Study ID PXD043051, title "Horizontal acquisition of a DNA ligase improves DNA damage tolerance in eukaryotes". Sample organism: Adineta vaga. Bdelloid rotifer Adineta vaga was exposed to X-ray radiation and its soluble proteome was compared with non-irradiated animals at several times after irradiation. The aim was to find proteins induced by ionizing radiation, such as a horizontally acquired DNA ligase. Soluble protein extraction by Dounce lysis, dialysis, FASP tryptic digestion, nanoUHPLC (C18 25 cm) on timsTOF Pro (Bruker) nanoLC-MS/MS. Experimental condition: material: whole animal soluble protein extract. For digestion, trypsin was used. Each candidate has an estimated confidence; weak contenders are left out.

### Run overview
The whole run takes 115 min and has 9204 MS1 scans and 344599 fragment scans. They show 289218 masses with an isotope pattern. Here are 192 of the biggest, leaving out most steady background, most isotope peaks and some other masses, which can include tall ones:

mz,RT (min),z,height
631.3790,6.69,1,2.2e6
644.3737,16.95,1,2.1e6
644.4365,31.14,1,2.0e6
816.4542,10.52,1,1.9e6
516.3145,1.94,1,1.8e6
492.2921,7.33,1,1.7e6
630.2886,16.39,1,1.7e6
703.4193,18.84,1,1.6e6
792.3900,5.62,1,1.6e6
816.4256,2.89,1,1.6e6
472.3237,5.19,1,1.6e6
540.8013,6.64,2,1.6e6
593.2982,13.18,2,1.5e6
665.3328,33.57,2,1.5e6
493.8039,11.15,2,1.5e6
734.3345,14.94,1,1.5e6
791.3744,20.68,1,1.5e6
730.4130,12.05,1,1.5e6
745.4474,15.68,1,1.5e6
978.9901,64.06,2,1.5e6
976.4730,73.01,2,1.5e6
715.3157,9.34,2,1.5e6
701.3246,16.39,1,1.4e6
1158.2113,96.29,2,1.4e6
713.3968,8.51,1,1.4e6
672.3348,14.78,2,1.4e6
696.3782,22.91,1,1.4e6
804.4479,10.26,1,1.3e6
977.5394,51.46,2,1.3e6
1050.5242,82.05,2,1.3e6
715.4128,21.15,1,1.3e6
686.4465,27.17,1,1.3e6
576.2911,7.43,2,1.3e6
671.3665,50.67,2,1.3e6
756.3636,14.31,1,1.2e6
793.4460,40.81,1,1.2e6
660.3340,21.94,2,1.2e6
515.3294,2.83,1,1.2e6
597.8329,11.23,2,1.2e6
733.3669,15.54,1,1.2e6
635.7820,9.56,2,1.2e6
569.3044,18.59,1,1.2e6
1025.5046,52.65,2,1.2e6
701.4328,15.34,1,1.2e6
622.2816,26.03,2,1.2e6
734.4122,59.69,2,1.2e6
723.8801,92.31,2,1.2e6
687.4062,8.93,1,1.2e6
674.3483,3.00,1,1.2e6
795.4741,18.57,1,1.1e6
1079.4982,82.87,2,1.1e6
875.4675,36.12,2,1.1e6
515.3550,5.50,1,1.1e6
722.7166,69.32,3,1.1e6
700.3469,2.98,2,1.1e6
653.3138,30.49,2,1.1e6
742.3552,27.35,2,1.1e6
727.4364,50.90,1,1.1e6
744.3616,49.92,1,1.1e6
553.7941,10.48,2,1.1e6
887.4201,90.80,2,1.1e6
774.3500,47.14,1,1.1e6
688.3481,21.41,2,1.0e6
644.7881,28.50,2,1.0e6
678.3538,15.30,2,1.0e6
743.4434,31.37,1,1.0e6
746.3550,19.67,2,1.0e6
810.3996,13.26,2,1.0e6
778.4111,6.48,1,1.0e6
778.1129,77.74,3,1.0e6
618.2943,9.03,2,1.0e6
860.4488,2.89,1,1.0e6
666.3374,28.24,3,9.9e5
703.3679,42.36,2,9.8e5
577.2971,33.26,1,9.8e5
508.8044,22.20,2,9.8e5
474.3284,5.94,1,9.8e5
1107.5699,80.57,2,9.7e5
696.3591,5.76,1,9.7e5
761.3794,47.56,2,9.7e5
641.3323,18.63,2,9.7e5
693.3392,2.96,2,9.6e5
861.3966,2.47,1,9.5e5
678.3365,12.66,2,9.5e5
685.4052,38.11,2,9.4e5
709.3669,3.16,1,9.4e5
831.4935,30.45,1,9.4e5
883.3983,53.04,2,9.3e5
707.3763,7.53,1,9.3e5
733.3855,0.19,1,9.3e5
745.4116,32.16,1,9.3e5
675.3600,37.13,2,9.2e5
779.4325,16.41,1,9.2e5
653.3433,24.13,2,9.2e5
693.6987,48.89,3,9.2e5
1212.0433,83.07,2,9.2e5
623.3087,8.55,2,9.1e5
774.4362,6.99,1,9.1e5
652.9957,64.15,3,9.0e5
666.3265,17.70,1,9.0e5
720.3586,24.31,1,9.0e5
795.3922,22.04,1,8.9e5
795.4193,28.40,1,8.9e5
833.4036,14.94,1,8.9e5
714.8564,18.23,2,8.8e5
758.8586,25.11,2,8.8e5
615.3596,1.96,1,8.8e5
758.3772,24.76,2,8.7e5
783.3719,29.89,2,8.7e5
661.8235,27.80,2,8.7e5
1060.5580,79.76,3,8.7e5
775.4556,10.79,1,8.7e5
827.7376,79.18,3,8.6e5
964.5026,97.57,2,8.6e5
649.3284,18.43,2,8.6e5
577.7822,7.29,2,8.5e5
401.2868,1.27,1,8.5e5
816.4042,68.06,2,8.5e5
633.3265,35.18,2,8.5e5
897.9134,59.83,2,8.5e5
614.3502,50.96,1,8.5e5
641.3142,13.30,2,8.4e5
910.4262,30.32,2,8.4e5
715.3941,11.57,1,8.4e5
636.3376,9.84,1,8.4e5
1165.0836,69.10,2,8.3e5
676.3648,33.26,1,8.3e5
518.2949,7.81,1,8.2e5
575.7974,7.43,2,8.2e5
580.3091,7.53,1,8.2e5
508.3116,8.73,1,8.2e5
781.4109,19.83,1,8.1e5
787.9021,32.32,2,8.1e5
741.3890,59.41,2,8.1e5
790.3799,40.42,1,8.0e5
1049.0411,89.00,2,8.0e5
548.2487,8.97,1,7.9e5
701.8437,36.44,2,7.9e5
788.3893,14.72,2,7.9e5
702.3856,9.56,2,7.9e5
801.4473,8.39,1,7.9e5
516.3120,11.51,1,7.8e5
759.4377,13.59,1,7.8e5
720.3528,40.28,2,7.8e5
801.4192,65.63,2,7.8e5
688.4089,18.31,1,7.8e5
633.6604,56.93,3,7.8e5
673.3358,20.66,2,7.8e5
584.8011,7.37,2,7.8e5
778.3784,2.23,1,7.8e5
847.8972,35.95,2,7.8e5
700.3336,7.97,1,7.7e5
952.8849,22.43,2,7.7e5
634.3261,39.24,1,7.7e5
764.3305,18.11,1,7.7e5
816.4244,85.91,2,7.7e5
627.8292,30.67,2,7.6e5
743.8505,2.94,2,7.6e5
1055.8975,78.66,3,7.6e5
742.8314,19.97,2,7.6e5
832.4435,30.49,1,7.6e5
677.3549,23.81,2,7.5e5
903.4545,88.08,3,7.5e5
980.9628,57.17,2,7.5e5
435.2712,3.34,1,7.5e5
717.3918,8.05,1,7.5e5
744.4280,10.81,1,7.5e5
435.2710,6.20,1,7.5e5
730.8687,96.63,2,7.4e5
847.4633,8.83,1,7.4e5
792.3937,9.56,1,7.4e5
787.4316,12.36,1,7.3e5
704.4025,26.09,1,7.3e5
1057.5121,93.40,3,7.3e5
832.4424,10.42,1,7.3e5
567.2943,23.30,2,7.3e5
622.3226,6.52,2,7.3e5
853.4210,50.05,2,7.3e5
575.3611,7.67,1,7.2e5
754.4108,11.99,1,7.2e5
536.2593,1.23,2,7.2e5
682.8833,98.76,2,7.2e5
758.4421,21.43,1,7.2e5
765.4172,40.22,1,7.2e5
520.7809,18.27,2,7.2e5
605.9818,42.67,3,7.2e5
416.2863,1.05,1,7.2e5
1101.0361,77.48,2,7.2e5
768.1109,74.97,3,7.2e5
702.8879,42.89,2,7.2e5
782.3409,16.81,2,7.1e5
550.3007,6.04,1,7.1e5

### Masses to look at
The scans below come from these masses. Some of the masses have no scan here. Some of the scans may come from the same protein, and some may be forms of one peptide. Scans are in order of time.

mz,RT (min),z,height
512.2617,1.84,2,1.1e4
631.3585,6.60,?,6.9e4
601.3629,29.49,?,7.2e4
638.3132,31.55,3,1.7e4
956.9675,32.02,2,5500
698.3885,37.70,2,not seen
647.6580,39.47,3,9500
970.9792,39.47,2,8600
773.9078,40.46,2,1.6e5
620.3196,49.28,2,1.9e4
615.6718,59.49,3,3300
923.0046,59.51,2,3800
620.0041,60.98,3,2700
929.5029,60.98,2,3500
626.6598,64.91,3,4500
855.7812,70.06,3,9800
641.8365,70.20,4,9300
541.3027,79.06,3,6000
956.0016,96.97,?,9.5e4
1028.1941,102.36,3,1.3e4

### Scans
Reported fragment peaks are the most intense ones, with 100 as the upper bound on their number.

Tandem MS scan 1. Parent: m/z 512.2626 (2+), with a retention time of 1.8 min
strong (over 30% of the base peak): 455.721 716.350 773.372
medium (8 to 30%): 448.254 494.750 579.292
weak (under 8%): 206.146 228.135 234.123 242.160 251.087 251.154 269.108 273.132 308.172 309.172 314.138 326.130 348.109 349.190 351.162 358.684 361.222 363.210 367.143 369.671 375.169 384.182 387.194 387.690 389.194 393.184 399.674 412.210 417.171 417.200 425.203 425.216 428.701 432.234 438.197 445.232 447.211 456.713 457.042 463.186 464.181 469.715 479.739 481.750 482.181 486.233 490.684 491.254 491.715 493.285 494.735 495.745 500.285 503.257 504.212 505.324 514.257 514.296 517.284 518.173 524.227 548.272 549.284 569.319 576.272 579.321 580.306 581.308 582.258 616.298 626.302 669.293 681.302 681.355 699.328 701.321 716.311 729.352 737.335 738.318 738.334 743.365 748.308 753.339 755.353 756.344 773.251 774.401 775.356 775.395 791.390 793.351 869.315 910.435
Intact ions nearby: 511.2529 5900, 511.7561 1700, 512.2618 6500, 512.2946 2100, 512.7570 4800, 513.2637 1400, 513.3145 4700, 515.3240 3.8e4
Labelled peaks: b2 251.154, HM internal 269.108, b3 308.172, GHM internal 326.130, y6²⁺ 358.684, y3 361.222, y7²⁺ 387.194, b8²⁺ 425.203, b4 445.232, y8-NH3²⁺ 447.211, y4 448.254, y8²⁺ 455.721, HGHM internal 463.186, precursor-H2O²⁺ 503.257, b5 576.272, y5 579.292, y6-NH3 699.328, y6 716.350, y7-H2O 755.353, y7-NH3 756.344, y7 773.372, y8 910.435
First choice: IHGHMSSVR 0.99
From: DUF4211 domain-containing protein (EDS130_LOCUS11458, A0A815Y4E5, Adineta ricciae)

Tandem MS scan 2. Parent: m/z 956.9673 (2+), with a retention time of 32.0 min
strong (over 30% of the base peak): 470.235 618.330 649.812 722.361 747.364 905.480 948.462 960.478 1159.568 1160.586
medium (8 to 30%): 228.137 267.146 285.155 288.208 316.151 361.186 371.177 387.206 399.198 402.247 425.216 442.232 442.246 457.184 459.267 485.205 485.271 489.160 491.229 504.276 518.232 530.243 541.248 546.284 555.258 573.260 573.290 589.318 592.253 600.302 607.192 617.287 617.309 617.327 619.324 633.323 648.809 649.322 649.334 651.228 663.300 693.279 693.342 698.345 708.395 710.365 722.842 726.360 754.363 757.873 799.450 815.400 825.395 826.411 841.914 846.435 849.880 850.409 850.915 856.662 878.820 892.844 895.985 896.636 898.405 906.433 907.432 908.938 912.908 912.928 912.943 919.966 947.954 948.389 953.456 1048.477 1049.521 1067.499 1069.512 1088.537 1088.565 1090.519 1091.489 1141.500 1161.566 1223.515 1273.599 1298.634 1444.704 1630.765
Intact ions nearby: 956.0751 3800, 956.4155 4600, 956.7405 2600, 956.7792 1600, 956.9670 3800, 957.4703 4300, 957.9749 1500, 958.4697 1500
Labelled peaks: b3-H2O 267.146, b3 285.155, ESV internal 316.151, b4 399.198, y3 402.247, b5 470.235, y5-H2O 600.302, b6 617.309, y5 618.330, y11²⁺ 648.809, y12²⁺ 722.361, y6 747.364, b7 754.363, y13²⁺ 757.873, b8 825.395, y7 846.435, y15²⁺ 850.409, y15²⁺ M+1 850.915, y16²⁺ 907.432, precursor-H2O²⁺ 947.954, precursor-NH3²⁺ 948.462, b9 953.456, y8 960.478, b10 1067.499, y9 1088.537, y10 1159.568
First choice: VNANAFHAQNVEESVQR 0.99
From: a variant or close relative of DUF4211 domain-containing protein (EDS130_LOCUS11458, A0A815Y4E5, Adineta ricciae)

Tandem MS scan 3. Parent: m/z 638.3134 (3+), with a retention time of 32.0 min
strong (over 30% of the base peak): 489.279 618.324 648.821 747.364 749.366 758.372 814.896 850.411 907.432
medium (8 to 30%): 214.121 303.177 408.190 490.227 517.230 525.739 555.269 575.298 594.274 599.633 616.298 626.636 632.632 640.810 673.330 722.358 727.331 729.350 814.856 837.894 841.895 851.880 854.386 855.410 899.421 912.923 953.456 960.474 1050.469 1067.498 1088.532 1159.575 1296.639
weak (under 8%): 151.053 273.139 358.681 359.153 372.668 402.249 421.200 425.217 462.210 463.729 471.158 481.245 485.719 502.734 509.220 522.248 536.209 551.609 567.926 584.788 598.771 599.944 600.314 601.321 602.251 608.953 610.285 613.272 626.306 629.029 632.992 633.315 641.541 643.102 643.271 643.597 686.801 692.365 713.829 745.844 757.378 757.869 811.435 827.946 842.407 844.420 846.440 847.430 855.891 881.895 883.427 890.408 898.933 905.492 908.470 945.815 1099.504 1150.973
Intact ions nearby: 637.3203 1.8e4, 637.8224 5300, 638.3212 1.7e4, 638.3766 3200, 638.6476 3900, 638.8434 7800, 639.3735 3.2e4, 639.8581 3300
The same neutral mass as scan 2, in a different charge state and at about the same time. The peaks in common include that scan's y8, y9, y10, y11²⁺, y12²⁺, y13²⁺, y15²⁺ and y16²⁺.
Labelled peaks: b2 214.121, y2 303.177, y3 402.249, y4 489.279, b10-NH3²⁺ 525.739, y5-H2O 600.314, y5 618.324, precursor-NH3³⁺ 632.632, y11²⁺ 648.821, y12-NH3²⁺ 713.829, y12²⁺ 722.358, y6-H2O 729.350, y6 747.364, y13-NH3²⁺ 749.366, y13²⁺ 757.869, y14²⁺ 814.896, y15-NH3²⁺ 841.895, y7 846.440, y15²⁺ 850.411, y16-NH3²⁺ 898.933, y16²⁺ 907.432, b9 953.456, y8 960.474, b10-NH3 1050.469, b10 1067.498, y9 1088.532, y10 1159.575, y11 1296.639
First choice: VNANAFHAQNVEESVQR 0.99
From: a variant or close relative of DUF4211 domain-containing protein (EDS130_LOCUS11458, A0A815Y4E5, Adineta ricciae)

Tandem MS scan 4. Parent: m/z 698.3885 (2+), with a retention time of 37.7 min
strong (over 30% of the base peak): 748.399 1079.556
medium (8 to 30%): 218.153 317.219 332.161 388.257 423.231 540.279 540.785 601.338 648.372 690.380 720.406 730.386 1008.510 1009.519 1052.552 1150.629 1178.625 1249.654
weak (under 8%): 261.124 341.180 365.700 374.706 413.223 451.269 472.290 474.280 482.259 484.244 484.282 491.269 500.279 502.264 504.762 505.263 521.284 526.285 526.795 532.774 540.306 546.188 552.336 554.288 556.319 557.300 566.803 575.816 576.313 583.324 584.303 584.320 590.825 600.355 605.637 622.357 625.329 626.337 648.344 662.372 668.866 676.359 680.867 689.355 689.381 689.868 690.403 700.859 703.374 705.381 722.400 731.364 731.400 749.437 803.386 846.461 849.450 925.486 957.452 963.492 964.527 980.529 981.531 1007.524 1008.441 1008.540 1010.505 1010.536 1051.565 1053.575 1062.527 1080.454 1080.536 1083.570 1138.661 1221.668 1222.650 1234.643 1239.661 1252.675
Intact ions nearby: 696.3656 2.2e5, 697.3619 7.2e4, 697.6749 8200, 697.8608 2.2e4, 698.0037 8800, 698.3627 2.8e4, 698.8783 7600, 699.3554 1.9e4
Labelled peaks: y2 218.153, PY internal 261.124, y3 317.219, PYA internal 332.161, b6-H2O²⁺ 365.700, b6²⁺ 374.706, y4 388.257, b7²⁺ 423.231, a4 472.290, b4 500.279, PYAVA internal 502.264, b8²⁺ 504.762, b8²⁺ M+1 505.263, b9²⁺ 540.279, b9²⁺ M+1 540.785, b5-H2O 583.324, b5-NH3 584.303, b5 601.338, b11²⁺ 625.329, y6 648.372, precursor-H2O²⁺ 689.381, precursor-NH3²⁺ 689.868, a6 720.406, b6-H2O 730.386, b6-NH3 731.364, b6 748.399, y9-H2O 1007.524, b8 1008.510, a9 1051.565, b9-NH3 1062.527, b9 1079.556, a10 1150.629, b10 1178.625, y11-H2O 1221.668, y11-NH3 1222.650, y11 1239.661, b11 1249.654
First choice: RTIETFPYAVAK 0.99
From: a variant or close relative of DUF4211 domain-containing protein (EDS130_LOCUS11458, A0A815Y4E5, Adineta ricciae)

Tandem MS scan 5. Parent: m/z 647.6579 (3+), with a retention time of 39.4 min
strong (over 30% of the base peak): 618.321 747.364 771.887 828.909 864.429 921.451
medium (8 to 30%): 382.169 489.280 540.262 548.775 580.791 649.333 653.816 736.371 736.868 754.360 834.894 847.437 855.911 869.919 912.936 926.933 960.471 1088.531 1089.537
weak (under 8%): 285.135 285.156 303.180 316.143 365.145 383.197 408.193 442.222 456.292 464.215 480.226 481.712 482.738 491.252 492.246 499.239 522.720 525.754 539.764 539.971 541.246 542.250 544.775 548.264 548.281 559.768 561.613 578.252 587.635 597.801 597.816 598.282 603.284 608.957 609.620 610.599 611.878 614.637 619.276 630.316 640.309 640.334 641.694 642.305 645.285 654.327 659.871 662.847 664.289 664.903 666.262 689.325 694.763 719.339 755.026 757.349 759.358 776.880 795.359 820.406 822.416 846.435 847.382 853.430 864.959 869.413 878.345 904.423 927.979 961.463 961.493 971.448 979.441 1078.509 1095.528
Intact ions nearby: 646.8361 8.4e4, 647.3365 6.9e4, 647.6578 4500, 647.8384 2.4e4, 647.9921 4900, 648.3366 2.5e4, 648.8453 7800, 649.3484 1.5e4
Labelled peaks: FH internal 285.135, b3 285.156, y2 303.180, b4-NH3 382.169, b9-NH3²⁺ 482.738, y4 489.280, b9²⁺ 491.252, b10-NH3²⁺ 539.764, y9²⁺ 544.775, b10²⁺ 548.264, b11²⁺ 597.801, y16³⁺ 614.637, y5 618.321, b12-NH3²⁺ 653.816, y11-NH3²⁺ 654.327, y11²⁺ 662.847, y12²⁺ 736.371, y12²⁺ M+1 736.868, y6 747.364, b7 754.360, y13²⁺ 771.887, y14-NH3²⁺ 820.406, y14²⁺ 828.909, y7 846.435, b8 853.430, y15-NH3²⁺ 855.911, y15²⁺ 864.429, y16-NH3²⁺ 912.936, y16²⁺ 921.451, y8 960.471, b10-NH3 1078.509, y9 1088.531, b10 1095.528
First choice: VNANAFHVQNVEESVQR 0.99
From: a variant or close relative of DUF4211 domain-containing protein (EDS130_LOCUS11458, A0A815Y4E5, Adineta ricciae)

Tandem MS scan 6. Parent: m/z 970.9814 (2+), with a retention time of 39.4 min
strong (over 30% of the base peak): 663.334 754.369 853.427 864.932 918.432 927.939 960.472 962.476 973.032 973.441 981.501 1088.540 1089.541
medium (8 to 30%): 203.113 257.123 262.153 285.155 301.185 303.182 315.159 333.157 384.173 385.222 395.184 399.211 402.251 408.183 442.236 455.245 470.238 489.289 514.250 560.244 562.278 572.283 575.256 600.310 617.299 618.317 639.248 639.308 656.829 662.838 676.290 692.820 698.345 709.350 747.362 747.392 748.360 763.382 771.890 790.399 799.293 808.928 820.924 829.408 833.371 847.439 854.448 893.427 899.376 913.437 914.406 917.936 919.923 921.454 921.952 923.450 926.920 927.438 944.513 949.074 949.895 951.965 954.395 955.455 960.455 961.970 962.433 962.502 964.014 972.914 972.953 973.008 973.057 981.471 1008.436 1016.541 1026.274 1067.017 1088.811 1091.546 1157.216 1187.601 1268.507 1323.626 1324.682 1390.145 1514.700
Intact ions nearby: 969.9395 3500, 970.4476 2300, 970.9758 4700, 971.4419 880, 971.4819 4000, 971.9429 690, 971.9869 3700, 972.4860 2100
The same neutral mass as scan 5, at another charge and at about the same time. The peaks in common include that scan's y2, y5, y6, y8, y9, y11²⁺, y13²⁺ and y16²⁺.
Labelled peaks: b3 285.155, y2 303.182, NAF internal 333.157, y3-NH3 385.222, y3 402.251, AFHV internal 455.245, b5 470.238, y5-H2O 600.310, b6 617.299, y5 618.317, y11²⁺ 662.838, y11²⁺ M+1 663.334, y6 747.362, b7 754.369, y13-NH3²⁺ 763.382, y13²⁺ 771.890, y7-NH3 829.408, b8 853.427, y16²⁺ 921.454, y16²⁺ M+1 921.952, y8 960.472, precursor-H2O²⁺ 961.970, precursor-NH3²⁺ 962.476, b9 981.501, y9 1088.540, y9 M+1 1089.541, y10 1187.601, b12 1323.626, y11 1324.682
First choice: VNANAFHVQNVEESVQR 0.99
From: a variant or close relative of DUF4211 domain-containing protein (EDS130_LOCUS11458, A0A815Y4E5, Adineta ricciae)

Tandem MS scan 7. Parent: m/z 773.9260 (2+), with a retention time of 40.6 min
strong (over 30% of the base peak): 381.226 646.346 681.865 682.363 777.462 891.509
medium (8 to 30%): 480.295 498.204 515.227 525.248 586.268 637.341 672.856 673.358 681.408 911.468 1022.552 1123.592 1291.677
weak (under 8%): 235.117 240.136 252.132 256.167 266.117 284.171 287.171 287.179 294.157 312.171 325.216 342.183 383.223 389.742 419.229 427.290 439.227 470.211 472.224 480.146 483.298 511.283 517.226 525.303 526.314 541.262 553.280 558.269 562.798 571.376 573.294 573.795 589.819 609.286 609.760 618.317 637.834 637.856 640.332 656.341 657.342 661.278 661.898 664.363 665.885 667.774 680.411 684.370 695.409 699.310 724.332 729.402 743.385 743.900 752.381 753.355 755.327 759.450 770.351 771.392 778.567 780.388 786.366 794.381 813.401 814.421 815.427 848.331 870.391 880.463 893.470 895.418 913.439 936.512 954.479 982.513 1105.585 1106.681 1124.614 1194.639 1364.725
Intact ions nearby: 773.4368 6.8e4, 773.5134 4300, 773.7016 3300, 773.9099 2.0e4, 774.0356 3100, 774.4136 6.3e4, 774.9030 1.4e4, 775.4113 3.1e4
Labelled peaks: APA internal 240.136, b3 256.167, y2 284.171, y3 381.226, y4 480.295, PATMN internal 515.227, b6 525.303, y12-H2O²⁺ 637.341, y12-NH3²⁺ 637.834, y12²⁺ 646.346, b7 656.341, y13-H2O²⁺ 672.856, y13-NH3²⁺ 673.358, y6 680.411, y13²⁺ 681.865, y13²⁺ M+1 682.363, y14-H2O²⁺ 729.402, b8-H2O 752.381, b8-NH3 753.355, y7-H2O 759.450, y7 777.462, y8 891.509, b10 954.479, y9 1022.552, y10-H2O 1105.585, y10 1123.592, y11 1194.639, y12 1291.677
First choice: AIAPATMNPSIVPHK 0.99
From: DUF4211 domain-containing protein (EDS130_LOCUS11458, A0A815Y4E5, Adineta ricciae)

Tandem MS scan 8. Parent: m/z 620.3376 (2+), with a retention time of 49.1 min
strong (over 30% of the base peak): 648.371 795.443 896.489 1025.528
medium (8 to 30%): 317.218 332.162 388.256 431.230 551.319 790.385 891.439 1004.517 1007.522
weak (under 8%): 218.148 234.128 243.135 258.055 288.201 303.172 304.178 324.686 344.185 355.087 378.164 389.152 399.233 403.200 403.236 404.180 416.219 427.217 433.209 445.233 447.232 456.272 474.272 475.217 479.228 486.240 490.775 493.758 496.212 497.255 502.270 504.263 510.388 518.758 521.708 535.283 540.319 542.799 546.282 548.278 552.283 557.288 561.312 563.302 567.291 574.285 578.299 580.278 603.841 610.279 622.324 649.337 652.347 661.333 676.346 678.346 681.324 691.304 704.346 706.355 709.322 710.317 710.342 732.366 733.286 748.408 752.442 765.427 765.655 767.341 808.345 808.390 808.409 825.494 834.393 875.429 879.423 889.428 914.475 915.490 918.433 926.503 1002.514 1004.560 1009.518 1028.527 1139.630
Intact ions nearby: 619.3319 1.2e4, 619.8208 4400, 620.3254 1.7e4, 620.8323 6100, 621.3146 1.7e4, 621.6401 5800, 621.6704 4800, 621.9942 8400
Against scan 4, the neutral mass is about 156.10 Da lighter. Recurring here: that scan's y2, y3, y4 and y6. Moved by the same mass: that scan's b4 to 344.185 (b3 here), b5 to 445.233 (b4 here).
Labelled peaks: y2 218.148, IE internal 243.135, y3 317.218, y6²⁺ 324.686, PYA internal 332.162, b3 344.185, ETF internal 378.164, y4 388.256, b4-H2O 427.217, PYAV internal 431.230, b4 445.233, ETFP internal 475.217, FPYA internal 479.228, PYAVA internal 502.270, y9-H2O²⁺ 504.263, y5 551.319, b5-H2O 574.285, y6 648.371, y7 795.443, b7-H2O 834.393, y8 896.489, b9-H2O 1004.517, y9-H2O 1007.522, y9 1025.528
First choice: TIETFPYAVAK 0.99
From: a variant or close relative of DUF4211 domain-containing protein (EDS130_LOCUS11458, A0A815Y4E5, Adineta ricciae)

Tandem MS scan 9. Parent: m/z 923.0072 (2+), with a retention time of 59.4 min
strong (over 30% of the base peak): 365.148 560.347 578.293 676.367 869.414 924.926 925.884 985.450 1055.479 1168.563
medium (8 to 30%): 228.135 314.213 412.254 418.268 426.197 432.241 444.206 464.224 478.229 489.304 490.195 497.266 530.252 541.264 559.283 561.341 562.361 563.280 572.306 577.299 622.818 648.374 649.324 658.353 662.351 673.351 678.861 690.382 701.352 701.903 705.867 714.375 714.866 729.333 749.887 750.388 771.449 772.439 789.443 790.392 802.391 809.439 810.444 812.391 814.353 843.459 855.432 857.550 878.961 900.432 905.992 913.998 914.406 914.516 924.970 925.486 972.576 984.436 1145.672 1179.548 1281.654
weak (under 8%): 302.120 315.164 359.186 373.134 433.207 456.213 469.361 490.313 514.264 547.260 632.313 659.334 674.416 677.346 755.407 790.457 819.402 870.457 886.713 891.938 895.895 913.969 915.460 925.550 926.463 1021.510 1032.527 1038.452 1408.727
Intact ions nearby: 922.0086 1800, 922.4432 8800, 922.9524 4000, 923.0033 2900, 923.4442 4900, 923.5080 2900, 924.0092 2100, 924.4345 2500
Labelled peaks: b2 228.135, b3 315.164, y4 418.268, b4-H2O 426.197, b4 444.206, y5 489.304, b10²⁺ 530.252, y6 560.347, b5 572.306, a6 673.351, b13²⁺ 678.861, b6 701.352, b14-NH3²⁺ 705.867, b14²⁺ 714.375, b15²⁺ 749.887, b15²⁺ M+1 750.388, b7 802.391, y16²⁺ 809.439, b8-H2O 855.432, y9 857.550, precursor-H2O²⁺ 913.998, y10 972.576
First choice: VQSEKETADALLAAAISK 0.99
From: DUF4211 domain-containing protein (EDS130_LOCUS11458, A0A815Y4E5, Adineta ricciae)

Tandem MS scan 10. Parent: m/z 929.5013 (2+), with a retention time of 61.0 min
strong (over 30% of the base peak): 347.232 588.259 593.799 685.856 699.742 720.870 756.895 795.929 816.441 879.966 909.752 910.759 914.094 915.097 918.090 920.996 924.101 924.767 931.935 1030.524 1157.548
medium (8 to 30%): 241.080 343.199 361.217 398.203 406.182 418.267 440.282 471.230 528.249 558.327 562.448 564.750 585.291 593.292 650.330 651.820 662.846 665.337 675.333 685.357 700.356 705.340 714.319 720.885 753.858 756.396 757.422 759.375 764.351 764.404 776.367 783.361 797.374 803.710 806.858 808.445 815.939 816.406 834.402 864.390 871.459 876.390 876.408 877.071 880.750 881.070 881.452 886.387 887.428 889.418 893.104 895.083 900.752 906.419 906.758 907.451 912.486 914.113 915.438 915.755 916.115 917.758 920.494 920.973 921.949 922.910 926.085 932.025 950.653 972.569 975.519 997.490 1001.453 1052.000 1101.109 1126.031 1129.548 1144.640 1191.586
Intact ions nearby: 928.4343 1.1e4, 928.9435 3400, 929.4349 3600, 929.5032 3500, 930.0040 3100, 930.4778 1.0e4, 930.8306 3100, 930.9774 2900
Labelled peaks: y3 347.232, y4 418.267, b11²⁺ 593.292, b13²⁺ 685.357, b14²⁺ 720.870, b15²⁺ 756.396, b7-H2O 797.374, y16²⁺ 815.939, y17-NH3²⁺ 871.459, y17²⁺ 879.966, precursor-H2O²⁺ 920.494, precursor-NH3²⁺ 920.996, y10 972.569, b9 1001.453, y12 1144.640
First choice: VQNEKDTADALLAAAISK 0.95
From: a variant or close relative of DUF4211 domain-containing protein (EDS130_LOCUS11458, A0A815Y4E5, Adineta ricciae)

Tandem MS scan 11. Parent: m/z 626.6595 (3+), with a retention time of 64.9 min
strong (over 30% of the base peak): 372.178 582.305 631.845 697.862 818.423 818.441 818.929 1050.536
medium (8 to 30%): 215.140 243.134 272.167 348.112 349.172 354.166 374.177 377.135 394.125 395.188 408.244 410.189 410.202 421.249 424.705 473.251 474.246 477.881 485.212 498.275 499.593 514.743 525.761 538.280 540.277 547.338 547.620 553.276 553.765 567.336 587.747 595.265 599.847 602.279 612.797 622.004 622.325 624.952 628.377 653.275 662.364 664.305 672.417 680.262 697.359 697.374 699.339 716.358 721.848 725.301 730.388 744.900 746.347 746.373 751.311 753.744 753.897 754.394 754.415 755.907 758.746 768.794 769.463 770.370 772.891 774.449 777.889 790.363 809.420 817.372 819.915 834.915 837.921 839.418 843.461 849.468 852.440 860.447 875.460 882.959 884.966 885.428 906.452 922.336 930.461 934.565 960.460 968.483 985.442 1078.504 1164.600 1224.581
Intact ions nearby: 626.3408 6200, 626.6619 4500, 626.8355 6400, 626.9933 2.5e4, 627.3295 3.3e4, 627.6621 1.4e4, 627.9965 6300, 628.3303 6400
Labelled peaks: a2 215.140, b2 243.134, y3 349.172, b3-H2O 354.166, b3 372.178, EIM internal 374.177, YDD internal 394.125, y7-H2O²⁺ 410.202, y9²⁺ 525.761, y10²⁺ 582.305, y11²⁺ 631.845, y12²⁺ 697.359, y13-H2O²⁺ 744.900, y13²⁺ 753.897, y14-H2O²⁺ 809.420, y14²⁺ 818.423, y15²⁺ 882.959, y9 1050.536
First choice: IEEIMVIGRPLYDDSK 0.99
From: DUF4211 domain-containing protein (EDS130_LOCUS11458, A0A815Y4E5, Adineta ricciae)

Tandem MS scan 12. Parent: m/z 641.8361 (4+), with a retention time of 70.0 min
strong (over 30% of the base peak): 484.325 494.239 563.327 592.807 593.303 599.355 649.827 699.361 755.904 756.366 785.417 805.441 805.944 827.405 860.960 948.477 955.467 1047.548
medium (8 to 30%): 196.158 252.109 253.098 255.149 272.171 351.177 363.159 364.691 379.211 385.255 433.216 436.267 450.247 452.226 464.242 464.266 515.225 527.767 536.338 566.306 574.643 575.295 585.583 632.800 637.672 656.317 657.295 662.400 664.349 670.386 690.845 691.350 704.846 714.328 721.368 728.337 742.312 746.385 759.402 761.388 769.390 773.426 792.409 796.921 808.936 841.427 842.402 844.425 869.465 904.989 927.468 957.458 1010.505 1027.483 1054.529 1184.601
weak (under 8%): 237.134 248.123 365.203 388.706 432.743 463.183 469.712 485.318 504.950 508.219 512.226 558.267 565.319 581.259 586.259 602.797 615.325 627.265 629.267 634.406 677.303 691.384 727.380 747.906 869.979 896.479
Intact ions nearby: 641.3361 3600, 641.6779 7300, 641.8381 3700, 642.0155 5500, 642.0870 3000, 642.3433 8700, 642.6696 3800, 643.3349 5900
Labelled peaks: HV internal 237.134, NH internal 252.109, y2-NH3 255.149, y2 272.171, VNH internal 351.177, b3 379.211, y3 385.255, VNHV internal 450.247, y4 484.325, b4 494.239, HDVY internal 515.225, b9²⁺ 527.767, b5-H2O 575.295, y10²⁺ 592.807, b5 593.303, y5 599.355, y11²⁺ 649.827, y6 670.386, y12-NH3²⁺ 690.845, y12²⁺ 699.361, y13²⁺ 755.904, b6 756.366, b13²⁺ 759.402, y7 785.417, y14-NH3²⁺ 796.921, y14²⁺ 805.441, y14²⁺ M+1 805.944, b14²⁺ 808.936, b7 827.405, y15-NH3²⁺ 860.960, y15²⁺ 869.465, y16-NH3²⁺ 896.479, y16²⁺ 904.989, a8 927.468, y8 948.477, b8 955.467, y9 1047.548, b9 1054.529, y10 1184.601
First choice: IQHDVYAQVLVNHVYDADVLPR 0.99
From: DUF4211 domain-containing protein (EDS130_LOCUS11458, A0A815Y4E5, Adineta ricciae)

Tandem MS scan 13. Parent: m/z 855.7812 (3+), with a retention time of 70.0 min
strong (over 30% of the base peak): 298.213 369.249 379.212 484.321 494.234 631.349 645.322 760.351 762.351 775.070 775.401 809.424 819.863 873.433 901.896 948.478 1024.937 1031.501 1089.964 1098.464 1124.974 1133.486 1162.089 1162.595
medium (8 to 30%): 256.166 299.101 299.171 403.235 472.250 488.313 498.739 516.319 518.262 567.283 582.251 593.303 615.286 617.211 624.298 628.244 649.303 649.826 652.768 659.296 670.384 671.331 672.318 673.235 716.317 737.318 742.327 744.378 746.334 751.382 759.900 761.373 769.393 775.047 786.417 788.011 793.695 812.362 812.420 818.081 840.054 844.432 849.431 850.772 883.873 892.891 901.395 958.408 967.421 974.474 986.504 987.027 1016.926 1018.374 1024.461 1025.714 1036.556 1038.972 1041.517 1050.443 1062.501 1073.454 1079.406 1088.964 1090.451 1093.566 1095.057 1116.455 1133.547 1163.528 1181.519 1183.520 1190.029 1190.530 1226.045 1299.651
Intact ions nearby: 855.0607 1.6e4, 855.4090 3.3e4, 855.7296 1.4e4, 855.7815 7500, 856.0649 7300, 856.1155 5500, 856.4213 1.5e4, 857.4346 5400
Labelled peaks: b3 379.212, y4 484.321, b4 494.234, b5 593.303, y6 670.384, b13-NH3²⁺ 751.382, b13²⁺ 759.900, y20³⁺ 775.401, b14²⁺ 809.424, y21³⁺ 818.081, y8 948.478, y17²⁺ 987.027, y18²⁺ 1036.556, b18²⁺ 1041.517, y20²⁺ 1162.595, y11 1299.651
First choice: IQHDVYAQVLVN(deam)HVYDADVLPR 0.20 or IQHDVYAQ(deam)VLVNHVYDADVLPR 0.15 or IQHDVYAQVLVNHVYDADVLPR selected as M+1 0.10
From: DUF4211 domain-containing protein (EDS130_LOCUS11458, A0A815Y4E5, Adineta ricciae), if the peptide is right

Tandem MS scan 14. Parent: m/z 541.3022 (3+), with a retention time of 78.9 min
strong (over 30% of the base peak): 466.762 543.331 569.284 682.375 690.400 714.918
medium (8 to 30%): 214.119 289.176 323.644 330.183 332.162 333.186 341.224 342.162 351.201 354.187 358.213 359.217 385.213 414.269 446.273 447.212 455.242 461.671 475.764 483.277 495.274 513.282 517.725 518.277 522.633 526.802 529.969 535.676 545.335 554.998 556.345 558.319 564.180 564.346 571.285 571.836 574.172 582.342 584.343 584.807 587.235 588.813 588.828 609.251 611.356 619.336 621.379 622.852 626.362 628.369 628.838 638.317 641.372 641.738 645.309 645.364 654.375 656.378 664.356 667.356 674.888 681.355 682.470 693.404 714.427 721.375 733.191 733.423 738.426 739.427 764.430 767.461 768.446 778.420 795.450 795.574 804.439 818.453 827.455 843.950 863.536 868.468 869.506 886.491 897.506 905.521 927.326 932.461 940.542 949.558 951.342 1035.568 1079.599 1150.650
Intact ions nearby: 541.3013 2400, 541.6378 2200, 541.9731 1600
Labelled peaks: y2 333.186, b3 342.162, FPI internal 358.213, y3 446.273, b4 455.242, b8²⁺ 466.762, LHFP internal 495.274, y4 543.331, b5 569.284, y9²⁺ 584.343, b10²⁺ 588.813, b11²⁺ 645.364, a6 654.375, b6-H2O 664.356, b6 682.375, y5 690.400, y11²⁺ 714.427, a7 767.461, b7-NH3 778.420, b7 795.450, y6 827.455, y7 940.542, b9 1079.599, y9-NH3 1150.650
First choice: GHFLNLLHFPIWK 0.99
From: DUF4211 domain-containing protein (EDS130_LOCUS11458, A0A815Y4E5, Adineta ricciae)

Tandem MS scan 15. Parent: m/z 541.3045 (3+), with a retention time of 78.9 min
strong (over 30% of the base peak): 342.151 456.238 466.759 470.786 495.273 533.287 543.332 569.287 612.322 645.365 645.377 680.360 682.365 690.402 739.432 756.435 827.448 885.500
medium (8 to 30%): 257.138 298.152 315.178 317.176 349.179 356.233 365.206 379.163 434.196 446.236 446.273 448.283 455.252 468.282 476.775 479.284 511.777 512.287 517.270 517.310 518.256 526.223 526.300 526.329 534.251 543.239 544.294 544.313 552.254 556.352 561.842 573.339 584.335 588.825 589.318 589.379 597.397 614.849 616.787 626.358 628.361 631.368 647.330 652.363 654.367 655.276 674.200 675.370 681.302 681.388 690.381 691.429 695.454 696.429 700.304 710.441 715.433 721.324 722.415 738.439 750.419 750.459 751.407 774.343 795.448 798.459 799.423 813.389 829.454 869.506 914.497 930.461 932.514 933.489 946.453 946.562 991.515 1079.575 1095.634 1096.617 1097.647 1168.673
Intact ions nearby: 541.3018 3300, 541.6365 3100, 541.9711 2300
Same precursor as scan 14 and at about the same time. Shared peaks include that scan's b9, b10²⁺, b11²⁺, y3, y4, y5, y6 and y9²⁺.
Labelled peaks: y2-H2O 315.178, b3 342.151, y3 446.273, b8²⁺ 466.759, LHFP internal 495.273, y4-NH3 526.300, y4 543.332, FPIW internal 544.294, b5-NH3 552.254, b5 569.287, y9²⁺ 584.335, b10²⁺ 588.825, b11²⁺ 645.365, a6 654.367, b6 682.365, y5 690.402, b7 795.448, y6 827.448, b8-H2O 914.497, b8 932.514, b9 1079.575
First choice: GHFLNLLHFPIWK 0.99
From: DUF4211 domain-containing protein (EDS130_LOCUS11458, A0A815Y4E5, Adineta ricciae)

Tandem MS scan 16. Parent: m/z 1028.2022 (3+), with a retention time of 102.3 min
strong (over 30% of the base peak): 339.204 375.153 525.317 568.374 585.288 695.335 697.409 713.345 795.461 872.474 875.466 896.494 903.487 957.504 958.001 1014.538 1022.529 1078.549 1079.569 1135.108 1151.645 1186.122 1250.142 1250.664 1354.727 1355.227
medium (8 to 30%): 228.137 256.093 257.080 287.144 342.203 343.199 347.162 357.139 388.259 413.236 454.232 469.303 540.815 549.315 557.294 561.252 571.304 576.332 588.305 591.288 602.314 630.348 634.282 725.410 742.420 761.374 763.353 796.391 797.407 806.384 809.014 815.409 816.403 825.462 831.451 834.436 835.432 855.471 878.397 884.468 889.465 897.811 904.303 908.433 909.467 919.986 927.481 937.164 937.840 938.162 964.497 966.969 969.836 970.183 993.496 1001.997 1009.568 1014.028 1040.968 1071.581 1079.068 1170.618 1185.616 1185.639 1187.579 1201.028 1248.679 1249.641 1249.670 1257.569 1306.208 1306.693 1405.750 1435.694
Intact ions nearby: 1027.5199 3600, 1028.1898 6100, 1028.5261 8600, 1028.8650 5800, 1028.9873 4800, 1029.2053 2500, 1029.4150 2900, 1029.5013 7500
Labelled peaks: b3-H2O 256.093, PLQ internal 339.204, LQT internal 343.199, b4-H2O 357.139, b4 375.153, y3 388.259, y7²⁺ 413.236, y4 525.317, y10²⁺ 540.815, a6 557.294, y11²⁺ 576.332, b6 585.288, b7-H2O 695.335, y6 697.409, b7 713.345, b8-H2O 796.391, y7 825.462, y15²⁺ 834.436, y16-NH3²⁺ 875.466, y8 896.494, b9-H2O 909.467, b9 927.481, y17²⁺ 957.504, y17²⁺ M+1 958.001, y9 1009.568, y18²⁺ 1014.028, y18²⁺ M+1 1014.538, precursor-NH3³⁺ 1022.529, y19²⁺ 1078.549, y20²⁺ 1135.108, y11 1151.645, y21²⁺ 1185.639, y22²⁺ 1249.670, y23²⁺ 1306.208, y24²⁺ 1354.727, y24²⁺ M+1 1355.227
First choice: ASDTPLQTLEIFVC(cam)ENIAALAQTAHQLK 0.99
From: a variant or close relative of DUF4211 domain-containing protein (EDS130_LOCUS11458, A0A815Y4E5, Adineta ricciae)

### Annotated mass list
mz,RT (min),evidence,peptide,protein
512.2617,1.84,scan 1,IHGHMSSVR,DUF4211 domain-containing protein (A0A815Y4E5)
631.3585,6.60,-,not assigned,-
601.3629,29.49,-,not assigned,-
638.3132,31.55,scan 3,VNANAFHAQNVEESVQR,a variant or close relative of DUF4211 domain-containing protein (A0A815Y4E5)
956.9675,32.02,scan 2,VNANAFHAQNVEESVQR,a variant or close relative of DUF4211 domain-containing protein (A0A815Y4E5)
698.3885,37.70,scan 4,RTIETFPYAVAK,a variant or close relative of DUF4211 domain-containing protein (A0A815Y4E5)
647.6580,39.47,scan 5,VNANAFHVQNVEESVQR,a variant or close relative of DUF4211 domain-containing protein (A0A815Y4E5)
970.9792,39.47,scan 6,VNANAFHVQNVEESVQR,a variant or close relative of DUF4211 domain-containing protein (A0A815Y4E5)
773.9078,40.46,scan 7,AIAPATMNPSIVPHK,DUF4211 domain-containing protein (A0A815Y4E5)
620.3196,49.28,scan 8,TIETFPYAVAK,a variant or close relative of DUF4211 domain-containing protein (A0A815Y4E5)
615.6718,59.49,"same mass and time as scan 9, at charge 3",VQSEKETADALLAAAISK,DUF4211 domain-containing protein (A0A815Y4E5)
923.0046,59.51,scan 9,VQSEKETADALLAAAISK,DUF4211 domain-containing protein (A0A815Y4E5)
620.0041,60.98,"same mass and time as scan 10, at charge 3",VQNEKDTADALLAAAISK,a variant or close relative of DUF4211 domain-containing protein (A0A815Y4E5)
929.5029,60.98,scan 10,VQNEKDTADALLAAAISK,a variant or close relative of DUF4211 domain-containing protein (A0A815Y4E5)
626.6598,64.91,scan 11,IEEIMVIGRPLYDDSK,DUF4211 domain-containing protein (A0A815Y4E5)
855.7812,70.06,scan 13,IQHDVYAQVLVN(deam)HVYDADVLPR (only a guess),"DUF4211 domain-containing protein (A0A815Y4E5), if the peptide is right"
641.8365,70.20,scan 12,IQHDVYAQVLVNHVYDADVLPR,DUF4211 domain-containing protein (A0A815Y4E5)
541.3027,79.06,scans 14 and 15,GHFLNLLHFPIWK,DUF4211 domain-containing protein (A0A815Y4E5)
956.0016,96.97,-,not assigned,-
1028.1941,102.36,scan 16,ASDTPLQTLEIFVC(cam)ENIAALAQTAHQLK,a variant or close relative of DUF4211 domain-containing protein (A0A815Y4E5)

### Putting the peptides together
- Scans 1, 2, 3, 4, 5, 6, 7, 8, 9, 10, 11, 12, 14, 15 and 16: 12 peptides of DUF4211 domain-containing protein (EDS130_LOCUS11458, A0A815Y4E5, Adineta ricciae) or of its close relatives. Scan 13 may belong here too.